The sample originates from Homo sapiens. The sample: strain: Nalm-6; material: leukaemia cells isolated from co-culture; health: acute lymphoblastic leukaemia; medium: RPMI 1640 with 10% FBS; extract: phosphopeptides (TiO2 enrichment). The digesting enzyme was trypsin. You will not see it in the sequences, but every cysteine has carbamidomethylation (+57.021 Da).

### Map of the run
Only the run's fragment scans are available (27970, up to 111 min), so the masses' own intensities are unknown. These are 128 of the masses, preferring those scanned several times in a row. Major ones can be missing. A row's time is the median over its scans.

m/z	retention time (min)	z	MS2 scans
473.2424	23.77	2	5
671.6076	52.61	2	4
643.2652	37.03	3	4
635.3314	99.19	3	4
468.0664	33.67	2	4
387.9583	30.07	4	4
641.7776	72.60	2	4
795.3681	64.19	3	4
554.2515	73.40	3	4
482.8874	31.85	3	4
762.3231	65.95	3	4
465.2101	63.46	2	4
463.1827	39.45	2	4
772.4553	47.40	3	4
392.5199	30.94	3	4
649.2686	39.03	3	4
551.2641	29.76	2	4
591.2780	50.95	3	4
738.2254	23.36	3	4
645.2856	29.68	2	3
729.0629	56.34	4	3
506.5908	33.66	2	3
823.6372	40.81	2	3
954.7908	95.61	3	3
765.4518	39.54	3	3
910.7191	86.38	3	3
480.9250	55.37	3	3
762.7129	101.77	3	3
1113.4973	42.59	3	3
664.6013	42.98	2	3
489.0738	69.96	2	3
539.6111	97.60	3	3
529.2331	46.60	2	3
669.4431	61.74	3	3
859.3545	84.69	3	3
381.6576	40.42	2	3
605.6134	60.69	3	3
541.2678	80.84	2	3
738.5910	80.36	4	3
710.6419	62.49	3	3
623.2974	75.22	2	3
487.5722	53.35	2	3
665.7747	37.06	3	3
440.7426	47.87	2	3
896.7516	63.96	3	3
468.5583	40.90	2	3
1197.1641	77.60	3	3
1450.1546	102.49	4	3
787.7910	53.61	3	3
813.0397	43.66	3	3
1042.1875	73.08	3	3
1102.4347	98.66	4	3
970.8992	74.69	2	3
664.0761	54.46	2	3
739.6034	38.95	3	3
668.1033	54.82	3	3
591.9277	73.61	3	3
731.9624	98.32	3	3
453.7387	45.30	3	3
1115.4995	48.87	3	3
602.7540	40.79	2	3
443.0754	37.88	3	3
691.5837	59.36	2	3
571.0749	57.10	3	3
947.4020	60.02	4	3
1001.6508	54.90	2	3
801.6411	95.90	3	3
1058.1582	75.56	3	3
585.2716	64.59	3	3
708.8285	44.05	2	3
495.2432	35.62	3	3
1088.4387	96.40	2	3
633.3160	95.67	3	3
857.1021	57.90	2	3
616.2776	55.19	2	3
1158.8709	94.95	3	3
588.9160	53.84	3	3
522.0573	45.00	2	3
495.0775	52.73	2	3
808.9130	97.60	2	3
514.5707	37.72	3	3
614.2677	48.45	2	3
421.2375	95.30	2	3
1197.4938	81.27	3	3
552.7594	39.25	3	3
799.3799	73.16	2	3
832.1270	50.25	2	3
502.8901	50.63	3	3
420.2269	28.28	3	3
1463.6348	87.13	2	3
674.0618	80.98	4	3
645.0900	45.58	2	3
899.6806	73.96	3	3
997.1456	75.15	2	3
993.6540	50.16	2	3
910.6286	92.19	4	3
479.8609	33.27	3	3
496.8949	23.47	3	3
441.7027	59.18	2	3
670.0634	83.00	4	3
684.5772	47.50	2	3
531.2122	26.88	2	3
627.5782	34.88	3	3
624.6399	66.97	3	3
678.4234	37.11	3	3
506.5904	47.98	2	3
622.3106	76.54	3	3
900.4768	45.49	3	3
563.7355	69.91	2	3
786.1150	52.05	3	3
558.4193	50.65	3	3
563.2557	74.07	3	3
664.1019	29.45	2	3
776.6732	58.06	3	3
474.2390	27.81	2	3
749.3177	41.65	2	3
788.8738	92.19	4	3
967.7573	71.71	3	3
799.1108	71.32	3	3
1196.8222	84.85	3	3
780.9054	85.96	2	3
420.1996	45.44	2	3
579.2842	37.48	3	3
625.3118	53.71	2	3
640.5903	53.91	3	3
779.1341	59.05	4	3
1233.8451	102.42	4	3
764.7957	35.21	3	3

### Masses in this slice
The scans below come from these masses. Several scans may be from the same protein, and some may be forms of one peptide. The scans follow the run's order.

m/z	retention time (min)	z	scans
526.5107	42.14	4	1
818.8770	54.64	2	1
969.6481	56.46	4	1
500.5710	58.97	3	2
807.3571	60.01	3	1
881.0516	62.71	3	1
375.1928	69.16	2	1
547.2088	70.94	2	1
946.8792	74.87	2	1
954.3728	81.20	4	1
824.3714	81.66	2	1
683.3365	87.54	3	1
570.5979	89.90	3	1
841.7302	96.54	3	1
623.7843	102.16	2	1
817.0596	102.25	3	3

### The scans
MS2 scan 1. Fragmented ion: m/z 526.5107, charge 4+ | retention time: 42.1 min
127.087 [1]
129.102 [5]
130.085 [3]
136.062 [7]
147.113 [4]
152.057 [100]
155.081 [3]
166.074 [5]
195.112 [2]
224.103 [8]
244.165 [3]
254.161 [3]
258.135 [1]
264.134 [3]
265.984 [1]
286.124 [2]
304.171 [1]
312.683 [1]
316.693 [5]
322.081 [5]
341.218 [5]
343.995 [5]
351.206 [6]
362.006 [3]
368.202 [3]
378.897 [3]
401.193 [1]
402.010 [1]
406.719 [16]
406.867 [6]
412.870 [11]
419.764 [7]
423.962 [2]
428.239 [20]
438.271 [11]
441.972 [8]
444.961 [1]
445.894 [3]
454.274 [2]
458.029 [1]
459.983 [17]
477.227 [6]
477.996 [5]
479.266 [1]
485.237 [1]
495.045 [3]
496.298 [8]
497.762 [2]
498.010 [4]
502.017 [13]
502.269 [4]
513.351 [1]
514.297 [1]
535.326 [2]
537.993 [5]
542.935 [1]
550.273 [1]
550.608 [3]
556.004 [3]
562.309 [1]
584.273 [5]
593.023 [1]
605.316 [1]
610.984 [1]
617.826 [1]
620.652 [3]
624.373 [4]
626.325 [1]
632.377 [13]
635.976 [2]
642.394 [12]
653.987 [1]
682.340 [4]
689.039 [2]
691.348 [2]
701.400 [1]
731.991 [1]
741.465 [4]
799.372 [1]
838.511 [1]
Assignment: RPNKQEESES[Phospho]PVERPLK (prob. 0.95)
Matched peaks: 147.113 = y1, 513.351 = y4, 642.394 = y5, 741.465 = y6, 838.511 = y7, 419.764 = y7 2+, 254.161 = b2, 368.202 = b3, 496.298 = b4, 312.683 = b5 2+, 485.237 = b8 2+, 129.102 = y1-H2O, 130.085 = y1-NH3, 454.274 = y8-H3PO4 2+, 562.309 = y10-H3PO4 2+, 691.348 = y12-H3PO4 2+, 479.266 = b4-NH3, 304.171 = b5-NH3 2+, 584.273 = b10-H3PO4 2+, 682.340 = b12-H3PO4 2+, 502.017 = precursor-H3PO4 4+, 502.269 = precursor-H3PO4 4+ M+1

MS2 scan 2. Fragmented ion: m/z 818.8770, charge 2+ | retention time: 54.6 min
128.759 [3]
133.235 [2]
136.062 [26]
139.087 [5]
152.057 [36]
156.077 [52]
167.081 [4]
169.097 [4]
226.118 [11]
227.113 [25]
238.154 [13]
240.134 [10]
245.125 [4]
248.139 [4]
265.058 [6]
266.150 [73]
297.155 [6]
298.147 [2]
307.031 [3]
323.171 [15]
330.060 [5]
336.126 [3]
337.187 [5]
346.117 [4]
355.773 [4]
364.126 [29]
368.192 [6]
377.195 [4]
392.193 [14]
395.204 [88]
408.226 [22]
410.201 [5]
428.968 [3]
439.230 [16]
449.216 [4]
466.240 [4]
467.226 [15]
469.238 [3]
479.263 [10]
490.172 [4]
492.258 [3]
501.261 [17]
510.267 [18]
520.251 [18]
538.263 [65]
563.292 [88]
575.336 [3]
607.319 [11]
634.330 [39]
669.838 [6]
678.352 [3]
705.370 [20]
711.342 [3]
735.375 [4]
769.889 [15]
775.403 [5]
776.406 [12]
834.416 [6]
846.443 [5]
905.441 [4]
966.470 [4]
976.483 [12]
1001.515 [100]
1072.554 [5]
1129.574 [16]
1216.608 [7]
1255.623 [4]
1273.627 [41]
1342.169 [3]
Assignment: APAGPS[Phospho]LEETSVSSPK (prob. 0.90)
Matched peaks: 705.370 = y7, 834.416 = y8, 169.097 = b2, 240.134 = b3, 297.155 = b4, 769.889 = precursor-H3PO4 2+

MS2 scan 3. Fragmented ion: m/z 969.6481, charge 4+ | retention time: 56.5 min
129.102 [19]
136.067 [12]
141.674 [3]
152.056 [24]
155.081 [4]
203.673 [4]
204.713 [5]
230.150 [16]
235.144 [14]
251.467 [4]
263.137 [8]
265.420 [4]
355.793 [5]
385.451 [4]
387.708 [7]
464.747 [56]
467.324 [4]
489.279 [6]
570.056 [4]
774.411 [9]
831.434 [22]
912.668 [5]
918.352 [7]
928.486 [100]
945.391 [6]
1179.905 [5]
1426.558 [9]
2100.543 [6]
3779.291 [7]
Assignment: S[Phospho]PSKEVS[Phospho]HITAEFEIETKM[Oxidation]EEASDTCEADCLR (prob. 0.10) / S[Phospho]PS[Phospho]KEVSHITAEFEIETKM[Oxidation]EEASDTCEADCLR (prob. 0.10) / S[Phospho]PSKEVSHITAEFEIET[Phospho]KM[Oxidation]EEASDTCEADCLR (prob. 0.05) / S[Phospho]PSKEVSHIT[Phospho]AEFEIETKM[Oxidation]EEASDTCEADCLR (prob. 0.05) / another sequence or form (prob. 0.70)
The peaks do not settle the modification site.
Matched peaks for the leading candidate: 1426.558 = b12

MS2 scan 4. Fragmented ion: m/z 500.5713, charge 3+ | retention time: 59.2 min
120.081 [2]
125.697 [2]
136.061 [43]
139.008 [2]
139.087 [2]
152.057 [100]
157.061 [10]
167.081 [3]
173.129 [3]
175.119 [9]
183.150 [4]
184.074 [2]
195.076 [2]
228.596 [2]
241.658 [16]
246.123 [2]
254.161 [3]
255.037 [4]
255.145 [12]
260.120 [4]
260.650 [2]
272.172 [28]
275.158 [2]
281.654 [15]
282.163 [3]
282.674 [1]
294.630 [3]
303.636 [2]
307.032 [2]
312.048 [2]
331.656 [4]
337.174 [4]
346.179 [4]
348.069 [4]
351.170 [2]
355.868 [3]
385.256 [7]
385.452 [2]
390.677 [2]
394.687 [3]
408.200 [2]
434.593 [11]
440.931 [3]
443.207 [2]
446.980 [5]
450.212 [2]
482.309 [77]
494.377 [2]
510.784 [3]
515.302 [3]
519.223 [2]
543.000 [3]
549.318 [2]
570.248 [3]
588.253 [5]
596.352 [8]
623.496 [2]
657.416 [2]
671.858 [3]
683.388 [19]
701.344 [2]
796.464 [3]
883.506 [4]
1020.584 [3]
Assignment: SS[Phospho]PQHSLSNPLPR (prob. 0.80) / S[Phospho]SPQHSLSNPLPR (prob. 0.15)
The peaks do not settle the modification site.
Matched peaks for the leading candidate: 175.119 = y1, 272.172 = y2, 385.256 = y3, 482.309 = y4, 241.658 = y4 2+, 596.352 = y5, 683.388 = y6, 796.464 = y7, 883.506 = y8, 510.784 = y9 2+, 255.037 = b2, 254.161 = y2-H2O, 255.145 = y2-NH3, 157.061 = b2-H3PO4, 260.120 = b5-H3PO4 2+, 303.636 = b6-H3PO4 2+, 450.212 = internal PQHS

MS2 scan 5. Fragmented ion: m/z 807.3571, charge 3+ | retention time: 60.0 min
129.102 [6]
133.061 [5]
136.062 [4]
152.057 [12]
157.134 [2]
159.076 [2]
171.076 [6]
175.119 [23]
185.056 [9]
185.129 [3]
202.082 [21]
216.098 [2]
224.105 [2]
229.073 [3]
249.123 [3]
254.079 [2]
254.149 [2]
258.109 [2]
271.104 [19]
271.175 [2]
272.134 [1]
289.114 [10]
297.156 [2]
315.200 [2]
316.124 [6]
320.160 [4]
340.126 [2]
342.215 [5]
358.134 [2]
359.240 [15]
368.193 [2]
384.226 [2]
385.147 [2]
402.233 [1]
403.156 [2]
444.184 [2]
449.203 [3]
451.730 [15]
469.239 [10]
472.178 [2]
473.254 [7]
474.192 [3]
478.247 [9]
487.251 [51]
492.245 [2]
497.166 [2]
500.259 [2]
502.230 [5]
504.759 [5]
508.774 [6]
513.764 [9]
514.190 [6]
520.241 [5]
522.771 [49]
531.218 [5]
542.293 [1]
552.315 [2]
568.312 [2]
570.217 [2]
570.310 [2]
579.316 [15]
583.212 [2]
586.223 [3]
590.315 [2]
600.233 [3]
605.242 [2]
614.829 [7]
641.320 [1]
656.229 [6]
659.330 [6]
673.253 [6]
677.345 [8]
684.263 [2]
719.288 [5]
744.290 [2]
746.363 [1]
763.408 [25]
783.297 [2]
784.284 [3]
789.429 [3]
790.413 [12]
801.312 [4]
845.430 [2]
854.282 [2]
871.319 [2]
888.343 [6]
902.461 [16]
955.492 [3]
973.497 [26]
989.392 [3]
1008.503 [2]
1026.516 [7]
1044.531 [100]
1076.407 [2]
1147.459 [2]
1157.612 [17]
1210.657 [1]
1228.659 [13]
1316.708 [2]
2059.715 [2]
Assignment: KSVSTSSPAGAAIASTSGASNNSSS[Phospho]N (prob. 0.70) / KSVSTSSPAGAAIASTSGASNNSS[Phospho]SN (prob. 0.10) / KSVSTSSPAGAAIASTSGAS[Phospho]NNSSSN (prob. 0.10) / another sequence or form (prob. 0.10)
The peaks do not settle the modification site.
Matched peaks for the leading candidate: 133.061 = y1, 315.200 = b3, 402.233 = b4, 590.315 = b6, 677.345 = b7, 845.430 = b9, 902.461 = b10, 451.730 = b10 2+, 973.497 = b11, 487.251 = b11 2+, 1044.531 = b12, 522.771 = b12 2+, 1157.612 = b13, 579.316 = b13 2+, 1228.659 = b14, 614.829 = b14 2+, 202.082 = y2-H3PO4, 289.114 = y3-H3PO4, 384.226 = b4-H2O, 659.330 = b7-H2O, 955.492 = b11-H2O, 478.247 = b11-H2O 2+, 1026.516 = b12-H2O, 513.764 = b12-H2O 2+, 570.310 = b13-H2O 2+, 1210.657 = b14-H2O, 157.134 = internal AI-CO, 159.076 = internal AS, 185.129 = internal AI, 216.098 = internal SGA, 297.156 = internal PAGA, 316.124 = internal SNN, 368.193 = internal PAGAA, 403.156 = internal SNNS

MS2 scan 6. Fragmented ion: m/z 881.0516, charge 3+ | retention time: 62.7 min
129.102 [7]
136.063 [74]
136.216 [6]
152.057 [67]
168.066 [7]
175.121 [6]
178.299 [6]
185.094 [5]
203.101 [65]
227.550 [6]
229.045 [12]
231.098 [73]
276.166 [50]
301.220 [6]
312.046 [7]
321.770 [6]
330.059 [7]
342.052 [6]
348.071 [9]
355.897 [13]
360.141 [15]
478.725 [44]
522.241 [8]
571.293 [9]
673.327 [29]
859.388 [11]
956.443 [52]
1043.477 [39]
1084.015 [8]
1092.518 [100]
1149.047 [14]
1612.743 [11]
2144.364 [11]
Assignment: TEEPLGS[Phospho]PHPSGTVESPGEGPQDTR (prob. 0.55) / TEEPLGSPHPSGT[Phospho]VESPGEGPQDTR (prob. 0.20) / TEEPLGSPHPS[Phospho]GTVESPGEGPQDTR (prob. 0.10)
The peaks do not settle the modification site.
Matched peaks for the leading candidate: 175.121 = y1, 276.166 = y2, 673.327 = y6, 859.388 = y8, 956.443 = y9, 478.725 = y9 2+, 1043.477 = y10, 522.241 = y10 2+, 231.098 = b2, 360.141 = b3, 1092.518 = y22-H3PO4 2+, 203.101 = a2, 185.094 = internal PS

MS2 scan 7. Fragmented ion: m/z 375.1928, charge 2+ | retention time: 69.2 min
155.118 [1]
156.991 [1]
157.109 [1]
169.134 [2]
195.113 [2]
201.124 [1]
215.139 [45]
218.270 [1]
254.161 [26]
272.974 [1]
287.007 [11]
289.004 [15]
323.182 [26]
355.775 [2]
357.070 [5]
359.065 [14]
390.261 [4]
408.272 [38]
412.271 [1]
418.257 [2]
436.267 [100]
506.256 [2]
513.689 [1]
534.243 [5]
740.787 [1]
Assignment: unknown

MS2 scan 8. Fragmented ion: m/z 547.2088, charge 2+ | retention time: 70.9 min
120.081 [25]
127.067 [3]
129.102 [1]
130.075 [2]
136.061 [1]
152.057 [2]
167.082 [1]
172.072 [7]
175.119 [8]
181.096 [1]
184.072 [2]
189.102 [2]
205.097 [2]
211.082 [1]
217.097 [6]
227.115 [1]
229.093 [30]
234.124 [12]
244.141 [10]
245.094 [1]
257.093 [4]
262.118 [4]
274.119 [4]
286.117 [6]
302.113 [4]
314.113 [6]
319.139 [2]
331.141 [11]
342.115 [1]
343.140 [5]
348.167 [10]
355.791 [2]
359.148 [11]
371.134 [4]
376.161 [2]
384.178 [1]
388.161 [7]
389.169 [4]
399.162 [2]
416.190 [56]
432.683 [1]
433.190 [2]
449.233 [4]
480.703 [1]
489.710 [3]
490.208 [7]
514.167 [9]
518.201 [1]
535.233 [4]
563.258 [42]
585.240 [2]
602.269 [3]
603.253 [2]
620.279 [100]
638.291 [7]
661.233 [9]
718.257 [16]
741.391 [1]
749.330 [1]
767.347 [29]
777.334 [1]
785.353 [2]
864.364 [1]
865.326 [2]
Assignment: GGNFGFGDS[Phospho]R (prob. 0.99)
Matched peaks: 175.119 = y1, 342.115 = y2, 514.167 = y4, 661.233 = y5, 718.257 = y6, 865.326 = y7, 229.093 = b3, 376.161 = b4, 433.190 = b5, 244.141 = y2-H3PO4, 416.190 = y4-H3PO4, 563.258 = y5-H3PO4, 620.279 = y6-H3PO4, 767.347 = y7-H3PO4, 384.178 = y7-H3PO4 2+, 211.082 = b3-H2O, 348.167 = a4, 172.072 = internal GN, 205.097 = internal FG, 234.124 = internal NF-CO, 262.118 = internal NF, 319.139 = internal GNF, 120.081 = immonium F

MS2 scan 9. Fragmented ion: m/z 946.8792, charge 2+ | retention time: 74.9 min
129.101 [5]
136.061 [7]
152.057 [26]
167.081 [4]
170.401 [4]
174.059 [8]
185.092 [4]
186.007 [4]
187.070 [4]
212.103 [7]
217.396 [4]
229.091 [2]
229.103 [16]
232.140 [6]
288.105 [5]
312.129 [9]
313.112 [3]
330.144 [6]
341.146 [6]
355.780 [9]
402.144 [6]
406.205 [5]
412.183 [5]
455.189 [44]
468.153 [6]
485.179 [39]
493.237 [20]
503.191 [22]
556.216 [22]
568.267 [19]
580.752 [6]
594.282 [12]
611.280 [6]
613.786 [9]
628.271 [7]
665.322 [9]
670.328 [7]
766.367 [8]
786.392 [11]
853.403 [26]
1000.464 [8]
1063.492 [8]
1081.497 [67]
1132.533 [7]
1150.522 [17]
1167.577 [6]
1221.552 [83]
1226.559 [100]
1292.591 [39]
Assignment: [Acetyl]-MNNTAAS[Phospho]PMSTATSSSGR (prob. 0.99)
Matched peaks: 232.140 = y2, 406.205 = y4, 493.237 = y5, 594.282 = y6, 665.322 = y7, 766.367 = y8, 853.403 = y9, 1081.497 = y11, 174.059 = b1, 288.105 = b2, 402.144 = b3, 503.191 = b4, 1063.492 = y11-H2O, 1150.522 = y12-H3PO4, 1221.552 = y13-H3PO4, 611.280 = y13-H3PO4 2+, 1292.591 = y14-H3PO4, 485.179 = b4-H2O, 556.216 = b5-H2O, 229.091 = internal NN, 312.129 = internal NNT-H2O, 330.144 = internal NNT

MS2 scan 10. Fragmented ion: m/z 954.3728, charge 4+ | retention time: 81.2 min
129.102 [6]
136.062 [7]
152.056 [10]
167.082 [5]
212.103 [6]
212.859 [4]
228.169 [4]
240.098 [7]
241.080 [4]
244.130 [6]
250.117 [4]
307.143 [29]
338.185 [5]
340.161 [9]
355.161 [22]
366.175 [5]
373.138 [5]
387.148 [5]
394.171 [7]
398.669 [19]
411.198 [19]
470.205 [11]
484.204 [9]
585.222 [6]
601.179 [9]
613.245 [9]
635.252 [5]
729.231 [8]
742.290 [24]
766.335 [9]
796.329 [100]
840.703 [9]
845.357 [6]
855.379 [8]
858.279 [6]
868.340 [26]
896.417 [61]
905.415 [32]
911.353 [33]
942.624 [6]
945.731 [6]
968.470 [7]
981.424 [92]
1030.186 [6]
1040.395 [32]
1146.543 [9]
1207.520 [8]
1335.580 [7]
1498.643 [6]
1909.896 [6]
Assignment: GSAPHSESDLPEQEEEILGS[Phospho]DDDEQEDPNDYCK (prob. 0.90)
Matched peaks: 307.143 = y2, 470.205 = y3, 796.329 = y6, 398.669 = y6 2+, 911.353 = y7, 1040.395 = y8, 868.340 = b9, 981.424 = b10, 1207.520 = b12, 1335.580 = b13, 129.102 = y1-H2O, 212.103 = internal PN, 355.161 = internal PEQ, 387.148 = internal EQE, 484.204 = internal PEQE, 613.245 = internal PEQEE, 742.290 = internal PEQEEE

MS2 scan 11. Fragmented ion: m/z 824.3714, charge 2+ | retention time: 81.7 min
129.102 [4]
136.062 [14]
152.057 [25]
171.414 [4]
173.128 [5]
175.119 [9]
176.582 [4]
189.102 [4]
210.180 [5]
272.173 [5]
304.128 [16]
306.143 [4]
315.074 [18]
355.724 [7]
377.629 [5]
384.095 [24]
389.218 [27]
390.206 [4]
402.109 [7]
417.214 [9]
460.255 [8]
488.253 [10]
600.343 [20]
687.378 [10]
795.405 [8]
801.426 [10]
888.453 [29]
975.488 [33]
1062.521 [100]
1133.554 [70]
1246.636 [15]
Assignment: S[Phospho]FSLASSSNSPISQR (prob. 0.95)
Matched peaks: 175.119 = y1, 390.206 = y3, 600.343 = y5, 687.378 = y6, 801.426 = y7, 888.453 = y8, 975.488 = y9, 488.253 = y9 2+, 1062.521 = y10, 1133.554 = y11, 1246.636 = y12, 315.074 = b2, 402.109 = b3, 304.128 = b3-H3PO4, 384.095 = b3-H2O, 417.214 = b4-H3PO4

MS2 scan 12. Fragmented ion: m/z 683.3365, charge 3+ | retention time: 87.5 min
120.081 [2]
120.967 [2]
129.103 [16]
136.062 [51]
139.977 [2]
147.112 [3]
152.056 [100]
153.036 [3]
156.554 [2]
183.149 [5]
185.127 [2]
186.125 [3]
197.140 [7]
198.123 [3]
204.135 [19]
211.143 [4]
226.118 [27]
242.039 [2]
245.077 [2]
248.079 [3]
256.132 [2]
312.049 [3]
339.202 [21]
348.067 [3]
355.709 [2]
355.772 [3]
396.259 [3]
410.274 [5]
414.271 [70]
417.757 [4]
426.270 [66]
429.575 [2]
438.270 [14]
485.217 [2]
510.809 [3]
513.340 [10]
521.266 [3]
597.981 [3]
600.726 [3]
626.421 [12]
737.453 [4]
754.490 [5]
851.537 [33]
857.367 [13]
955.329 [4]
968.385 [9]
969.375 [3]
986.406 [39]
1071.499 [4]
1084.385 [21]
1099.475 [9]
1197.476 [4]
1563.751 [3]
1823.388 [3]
Assignment: KATNES[Phospho]EDEIPQLVPIGK (prob. 0.65) / KAT[Phospho]NESEDEIPQLVPIGK (prob. 0.30)
The peaks do not settle the modification site.
Matched peaks for the leading candidate: 147.112 = y1, 204.135 = y2, 414.271 = y4, 513.340 = y5, 626.421 = y6, 754.490 = y7, 851.537 = y8, 426.270 = y8 2+, 955.329 = b8, 1084.385 = b9, 1197.476 = b10, 129.103 = y1-H2O, 186.125 = y2-H2O, 396.259 = y4-H2O, 737.453 = y7-NH3, 417.757 = y8-NH3 2+, 857.367 = b8-H3PO4, 986.406 = b9-H3PO4, 1099.475 = b10-H3PO4, 183.149 = internal IP-CO, 198.123 = internal PQ-CO, 211.143 = internal IP, 226.118 = internal PQ, 245.077 = internal ED, 339.202 = internal IPQ, 438.270 = internal PQLV

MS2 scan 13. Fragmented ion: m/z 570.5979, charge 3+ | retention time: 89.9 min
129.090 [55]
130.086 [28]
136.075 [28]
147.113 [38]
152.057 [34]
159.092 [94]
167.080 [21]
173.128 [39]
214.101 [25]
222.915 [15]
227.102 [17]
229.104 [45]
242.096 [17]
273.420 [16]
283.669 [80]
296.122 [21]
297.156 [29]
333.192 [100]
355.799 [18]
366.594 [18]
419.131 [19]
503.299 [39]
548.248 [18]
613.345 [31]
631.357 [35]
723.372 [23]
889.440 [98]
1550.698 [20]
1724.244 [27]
Assignment: ISNLS[Phospho]PEEEQGLWK (prob. 0.60) / IS[Phospho]NLSPEEEQGLWK (prob. 0.30)
The peaks do not settle the modification site.
Matched peaks for the leading candidate: 147.113 = y1, 333.192 = y2, 503.299 = y4, 631.357 = y5, 889.440 = y7, 130.086 = y1-NH3, 297.156 = b3-H2O, 723.372 = b7-H3PO4, 173.128 = a2, 227.102 = internal PE, 159.092 = immonium W

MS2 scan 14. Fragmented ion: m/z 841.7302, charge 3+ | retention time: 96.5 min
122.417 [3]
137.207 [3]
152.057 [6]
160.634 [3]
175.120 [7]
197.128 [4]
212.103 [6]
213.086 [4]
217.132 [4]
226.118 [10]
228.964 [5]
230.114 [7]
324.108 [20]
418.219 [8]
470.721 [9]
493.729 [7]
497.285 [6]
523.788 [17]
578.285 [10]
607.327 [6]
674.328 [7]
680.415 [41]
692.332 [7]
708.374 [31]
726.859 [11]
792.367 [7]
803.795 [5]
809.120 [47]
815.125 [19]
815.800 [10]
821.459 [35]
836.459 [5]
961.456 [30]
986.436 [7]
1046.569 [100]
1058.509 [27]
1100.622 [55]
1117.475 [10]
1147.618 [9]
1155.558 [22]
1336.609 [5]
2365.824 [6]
Assignment: EQTLHT[Phospho]PVMMQTPQLTSTIMR (prob. 0.65) / EQT[Phospho]LHTPVMMQTPQLTSTIMR (prob. 0.25)
The peaks do not settle the modification site.
Matched peaks for the leading candidate: 175.120 = y1, 607.327 = y5, 708.374 = y6, 821.459 = y7, 1046.569 = y9, 523.788 = y9 2+, 1147.618 = y10, 986.436 = b8, 1117.475 = b9, 692.332 = b6-H3PO4, 230.114 = a2

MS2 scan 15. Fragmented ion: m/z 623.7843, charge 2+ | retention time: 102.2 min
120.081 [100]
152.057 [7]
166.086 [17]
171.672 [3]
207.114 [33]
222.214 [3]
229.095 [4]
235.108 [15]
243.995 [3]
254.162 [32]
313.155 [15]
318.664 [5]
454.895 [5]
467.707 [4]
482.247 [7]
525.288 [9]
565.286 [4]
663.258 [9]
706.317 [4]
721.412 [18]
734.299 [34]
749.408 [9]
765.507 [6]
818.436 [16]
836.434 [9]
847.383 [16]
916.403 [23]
Assignment: RPS[Phospho]QNAISFF (prob. 0.99)
Matched peaks: 166.086 = y1, 313.155 = y2, 254.162 = b2, 663.258 = b5, 734.299 = b6, 847.383 = b7, 467.707 = b8 2+, 565.286 = b5-H3PO4, 318.664 = b6-H3PO4 2+, 749.408 = b7-H3PO4, 836.434 = b8-H3PO4, 916.403 = b8-H2O, 207.114 = internal SF-CO, 235.108 = internal SF, 120.081 = immonium F

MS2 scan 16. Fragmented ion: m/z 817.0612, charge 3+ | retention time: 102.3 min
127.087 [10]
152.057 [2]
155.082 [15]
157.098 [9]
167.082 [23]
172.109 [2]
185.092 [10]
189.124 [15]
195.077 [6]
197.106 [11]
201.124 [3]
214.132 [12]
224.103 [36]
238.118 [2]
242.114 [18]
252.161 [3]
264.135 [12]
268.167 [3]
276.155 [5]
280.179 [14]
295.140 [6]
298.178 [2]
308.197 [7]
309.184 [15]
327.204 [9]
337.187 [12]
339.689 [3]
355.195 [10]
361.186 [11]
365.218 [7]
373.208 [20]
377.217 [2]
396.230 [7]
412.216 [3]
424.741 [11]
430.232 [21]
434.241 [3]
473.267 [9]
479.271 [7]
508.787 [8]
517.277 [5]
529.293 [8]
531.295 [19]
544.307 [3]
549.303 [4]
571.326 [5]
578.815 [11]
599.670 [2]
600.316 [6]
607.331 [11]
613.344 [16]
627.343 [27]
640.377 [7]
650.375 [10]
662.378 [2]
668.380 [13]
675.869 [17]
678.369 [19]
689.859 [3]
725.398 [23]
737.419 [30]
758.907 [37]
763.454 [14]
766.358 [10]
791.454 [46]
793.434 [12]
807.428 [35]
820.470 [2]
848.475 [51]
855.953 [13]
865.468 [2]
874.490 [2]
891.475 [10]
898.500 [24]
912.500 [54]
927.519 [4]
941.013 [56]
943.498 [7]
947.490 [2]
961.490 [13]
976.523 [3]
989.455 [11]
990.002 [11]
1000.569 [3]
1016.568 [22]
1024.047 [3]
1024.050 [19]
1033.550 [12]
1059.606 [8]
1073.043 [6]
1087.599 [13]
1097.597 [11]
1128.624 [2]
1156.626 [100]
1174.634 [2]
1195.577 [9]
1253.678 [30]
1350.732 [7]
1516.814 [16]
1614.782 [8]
Assignment: unknown

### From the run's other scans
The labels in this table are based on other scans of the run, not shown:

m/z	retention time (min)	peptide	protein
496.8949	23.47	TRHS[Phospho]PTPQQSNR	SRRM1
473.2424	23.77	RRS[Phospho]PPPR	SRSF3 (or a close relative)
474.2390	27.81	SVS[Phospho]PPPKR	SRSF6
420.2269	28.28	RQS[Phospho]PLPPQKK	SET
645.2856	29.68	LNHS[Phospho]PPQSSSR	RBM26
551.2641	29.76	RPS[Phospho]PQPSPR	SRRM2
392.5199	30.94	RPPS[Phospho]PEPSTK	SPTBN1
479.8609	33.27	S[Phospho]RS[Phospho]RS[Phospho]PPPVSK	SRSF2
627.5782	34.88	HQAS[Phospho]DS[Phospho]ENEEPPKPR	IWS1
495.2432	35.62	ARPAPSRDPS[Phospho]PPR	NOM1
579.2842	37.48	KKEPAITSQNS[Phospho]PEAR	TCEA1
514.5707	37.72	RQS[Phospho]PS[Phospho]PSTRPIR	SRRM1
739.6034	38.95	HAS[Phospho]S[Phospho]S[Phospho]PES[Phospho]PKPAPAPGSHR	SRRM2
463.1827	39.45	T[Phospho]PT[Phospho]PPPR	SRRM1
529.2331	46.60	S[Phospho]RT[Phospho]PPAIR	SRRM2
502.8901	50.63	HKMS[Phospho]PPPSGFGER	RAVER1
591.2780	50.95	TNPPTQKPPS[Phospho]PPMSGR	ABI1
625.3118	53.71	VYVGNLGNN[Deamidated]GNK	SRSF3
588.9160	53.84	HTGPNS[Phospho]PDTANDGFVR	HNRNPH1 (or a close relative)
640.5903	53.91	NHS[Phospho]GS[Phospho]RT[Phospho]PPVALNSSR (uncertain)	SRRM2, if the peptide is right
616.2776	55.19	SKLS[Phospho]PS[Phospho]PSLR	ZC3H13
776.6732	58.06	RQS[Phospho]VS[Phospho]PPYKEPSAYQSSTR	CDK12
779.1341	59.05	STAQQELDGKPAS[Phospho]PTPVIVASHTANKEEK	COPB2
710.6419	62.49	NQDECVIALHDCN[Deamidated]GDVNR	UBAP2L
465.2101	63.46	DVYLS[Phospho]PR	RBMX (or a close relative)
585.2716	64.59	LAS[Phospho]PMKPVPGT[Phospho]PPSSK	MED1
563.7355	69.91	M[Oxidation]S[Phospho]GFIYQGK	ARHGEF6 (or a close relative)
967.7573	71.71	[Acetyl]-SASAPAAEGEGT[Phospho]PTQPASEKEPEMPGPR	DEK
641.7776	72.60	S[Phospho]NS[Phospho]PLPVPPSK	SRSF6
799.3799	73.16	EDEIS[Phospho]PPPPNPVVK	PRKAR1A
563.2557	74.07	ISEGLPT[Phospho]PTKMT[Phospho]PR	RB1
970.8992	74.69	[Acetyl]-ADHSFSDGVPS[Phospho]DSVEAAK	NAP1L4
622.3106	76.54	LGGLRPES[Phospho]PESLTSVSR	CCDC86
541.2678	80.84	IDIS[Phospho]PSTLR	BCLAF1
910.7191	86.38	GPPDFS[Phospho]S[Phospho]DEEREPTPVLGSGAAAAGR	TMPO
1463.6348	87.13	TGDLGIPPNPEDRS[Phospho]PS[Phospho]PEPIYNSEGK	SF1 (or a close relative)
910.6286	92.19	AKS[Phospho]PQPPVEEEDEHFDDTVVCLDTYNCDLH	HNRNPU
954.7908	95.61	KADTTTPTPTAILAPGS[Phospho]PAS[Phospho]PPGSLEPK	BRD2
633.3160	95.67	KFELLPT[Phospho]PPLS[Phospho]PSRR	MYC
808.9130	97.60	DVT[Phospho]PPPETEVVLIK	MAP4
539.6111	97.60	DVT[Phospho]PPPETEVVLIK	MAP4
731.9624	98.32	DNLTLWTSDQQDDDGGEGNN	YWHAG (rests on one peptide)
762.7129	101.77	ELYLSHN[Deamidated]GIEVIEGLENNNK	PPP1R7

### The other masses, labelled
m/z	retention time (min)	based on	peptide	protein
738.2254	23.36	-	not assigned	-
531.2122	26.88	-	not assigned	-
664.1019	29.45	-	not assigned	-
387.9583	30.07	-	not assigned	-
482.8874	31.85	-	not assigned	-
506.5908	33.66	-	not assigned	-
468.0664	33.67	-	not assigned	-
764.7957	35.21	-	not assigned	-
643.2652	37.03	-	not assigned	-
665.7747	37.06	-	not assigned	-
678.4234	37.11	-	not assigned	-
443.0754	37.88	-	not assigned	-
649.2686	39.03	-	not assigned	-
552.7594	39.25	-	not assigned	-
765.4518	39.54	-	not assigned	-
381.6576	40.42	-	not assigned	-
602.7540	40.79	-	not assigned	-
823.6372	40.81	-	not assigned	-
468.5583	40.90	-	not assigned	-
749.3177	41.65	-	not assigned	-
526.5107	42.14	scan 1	RPNKQEESES[Phospho]PVERPLK	SRPK1
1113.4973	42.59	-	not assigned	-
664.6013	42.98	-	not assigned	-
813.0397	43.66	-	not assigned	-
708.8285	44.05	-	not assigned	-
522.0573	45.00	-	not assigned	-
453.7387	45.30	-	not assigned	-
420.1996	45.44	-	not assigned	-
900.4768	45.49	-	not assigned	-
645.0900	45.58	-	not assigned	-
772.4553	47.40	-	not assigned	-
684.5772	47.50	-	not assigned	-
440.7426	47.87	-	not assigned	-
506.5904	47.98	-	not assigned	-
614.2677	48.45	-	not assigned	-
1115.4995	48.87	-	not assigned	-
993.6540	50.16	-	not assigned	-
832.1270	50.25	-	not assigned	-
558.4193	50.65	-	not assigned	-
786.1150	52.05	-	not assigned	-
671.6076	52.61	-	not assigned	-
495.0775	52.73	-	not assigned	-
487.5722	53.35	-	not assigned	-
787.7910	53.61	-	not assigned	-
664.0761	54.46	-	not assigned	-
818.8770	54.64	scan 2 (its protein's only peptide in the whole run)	APAGPS[Phospho]LEETSVSSPK	HEATR6 (rests on one peptide)
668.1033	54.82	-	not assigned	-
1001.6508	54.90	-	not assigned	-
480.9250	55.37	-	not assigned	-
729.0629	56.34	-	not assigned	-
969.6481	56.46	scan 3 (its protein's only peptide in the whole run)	S[Phospho]PSKEVS[Phospho]HITAEFEIETKM[Oxidation]EEASDTCEADCLR (only a guess)	SCUBE1, if the peptide is right (rests on one peptide)
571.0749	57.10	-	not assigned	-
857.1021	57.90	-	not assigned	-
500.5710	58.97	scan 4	SS[Phospho]PQHSLSNPLPR (site uncertain)	TLK2
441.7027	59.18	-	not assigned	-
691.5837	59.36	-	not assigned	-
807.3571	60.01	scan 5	KSVSTSSPAGAAIASTSGASNNSSS[Phospho]N (site uncertain)	TLK2
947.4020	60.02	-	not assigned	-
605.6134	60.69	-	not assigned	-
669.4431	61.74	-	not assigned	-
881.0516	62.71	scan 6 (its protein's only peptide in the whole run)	TEEPLGS[Phospho]PHPSGTVESPGEGPQDTR (site uncertain)	ZNF446 (rests on one peptide)
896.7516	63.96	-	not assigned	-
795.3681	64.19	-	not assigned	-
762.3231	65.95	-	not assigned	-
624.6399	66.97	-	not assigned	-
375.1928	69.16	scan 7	not assigned	-
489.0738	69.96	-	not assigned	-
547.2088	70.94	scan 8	GGNFGFGDS[Phospho]R	HNRNPA2B1
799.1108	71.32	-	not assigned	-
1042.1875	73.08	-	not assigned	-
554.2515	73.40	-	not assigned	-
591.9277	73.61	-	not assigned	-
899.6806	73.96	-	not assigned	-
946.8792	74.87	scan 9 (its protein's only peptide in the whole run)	[Acetyl]-MNNTAAS[Phospho]PMSTATSSSGR	SUPT3H (rests on one peptide)
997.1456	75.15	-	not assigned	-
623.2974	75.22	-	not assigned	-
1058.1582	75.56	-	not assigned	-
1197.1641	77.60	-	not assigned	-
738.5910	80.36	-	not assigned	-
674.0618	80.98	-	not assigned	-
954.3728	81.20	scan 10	GSAPHSESDLPEQEEEILGS[Phospho]DDDEQEDPNDYCK	SRPK1
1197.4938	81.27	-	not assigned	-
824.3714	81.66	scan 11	S[Phospho]FSLASSSNSPISQR	OSBPL11
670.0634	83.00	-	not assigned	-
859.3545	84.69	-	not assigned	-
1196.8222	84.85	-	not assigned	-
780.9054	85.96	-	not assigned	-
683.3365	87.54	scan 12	KATNES[Phospho]EDEIPQLVPIGK (site uncertain)	RSL1D1
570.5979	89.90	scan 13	ISNLS[Phospho]PEEEQGLWK (site uncertain)	FAM76B
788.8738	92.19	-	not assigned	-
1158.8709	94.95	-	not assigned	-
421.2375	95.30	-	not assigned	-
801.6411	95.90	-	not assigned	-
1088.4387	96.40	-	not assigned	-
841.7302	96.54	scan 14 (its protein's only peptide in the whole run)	EQTLHT[Phospho]PVMMQTPQLTSTIMR (site uncertain)	STAG2 (rests on one peptide)
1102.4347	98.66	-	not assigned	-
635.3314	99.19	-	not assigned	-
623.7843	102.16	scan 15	RPS[Phospho]QNAISFF	OSBPL11
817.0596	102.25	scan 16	not assigned	-
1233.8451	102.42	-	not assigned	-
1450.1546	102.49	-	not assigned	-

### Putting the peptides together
- Scans 1 and 10: 2 peptides of SRSF protein kinase 1 (SRPK1, Q96SB4). These scans cover residues 32-64 and 302-318 of its 655 residues.
- Scans 4 and 5: 2 peptides of Serine/threonine-protein kinase tousled-like 2 (TLK2, Q86UE8). These scans cover residues 110-122 and 747-772 of its 772 residues.
- Scans 11 and 15: 2 peptides of Oxysterol-binding protein-related protein 11 (OSBPL11, Q9BXB4). These scans cover residues 172-196 of its 747 residues.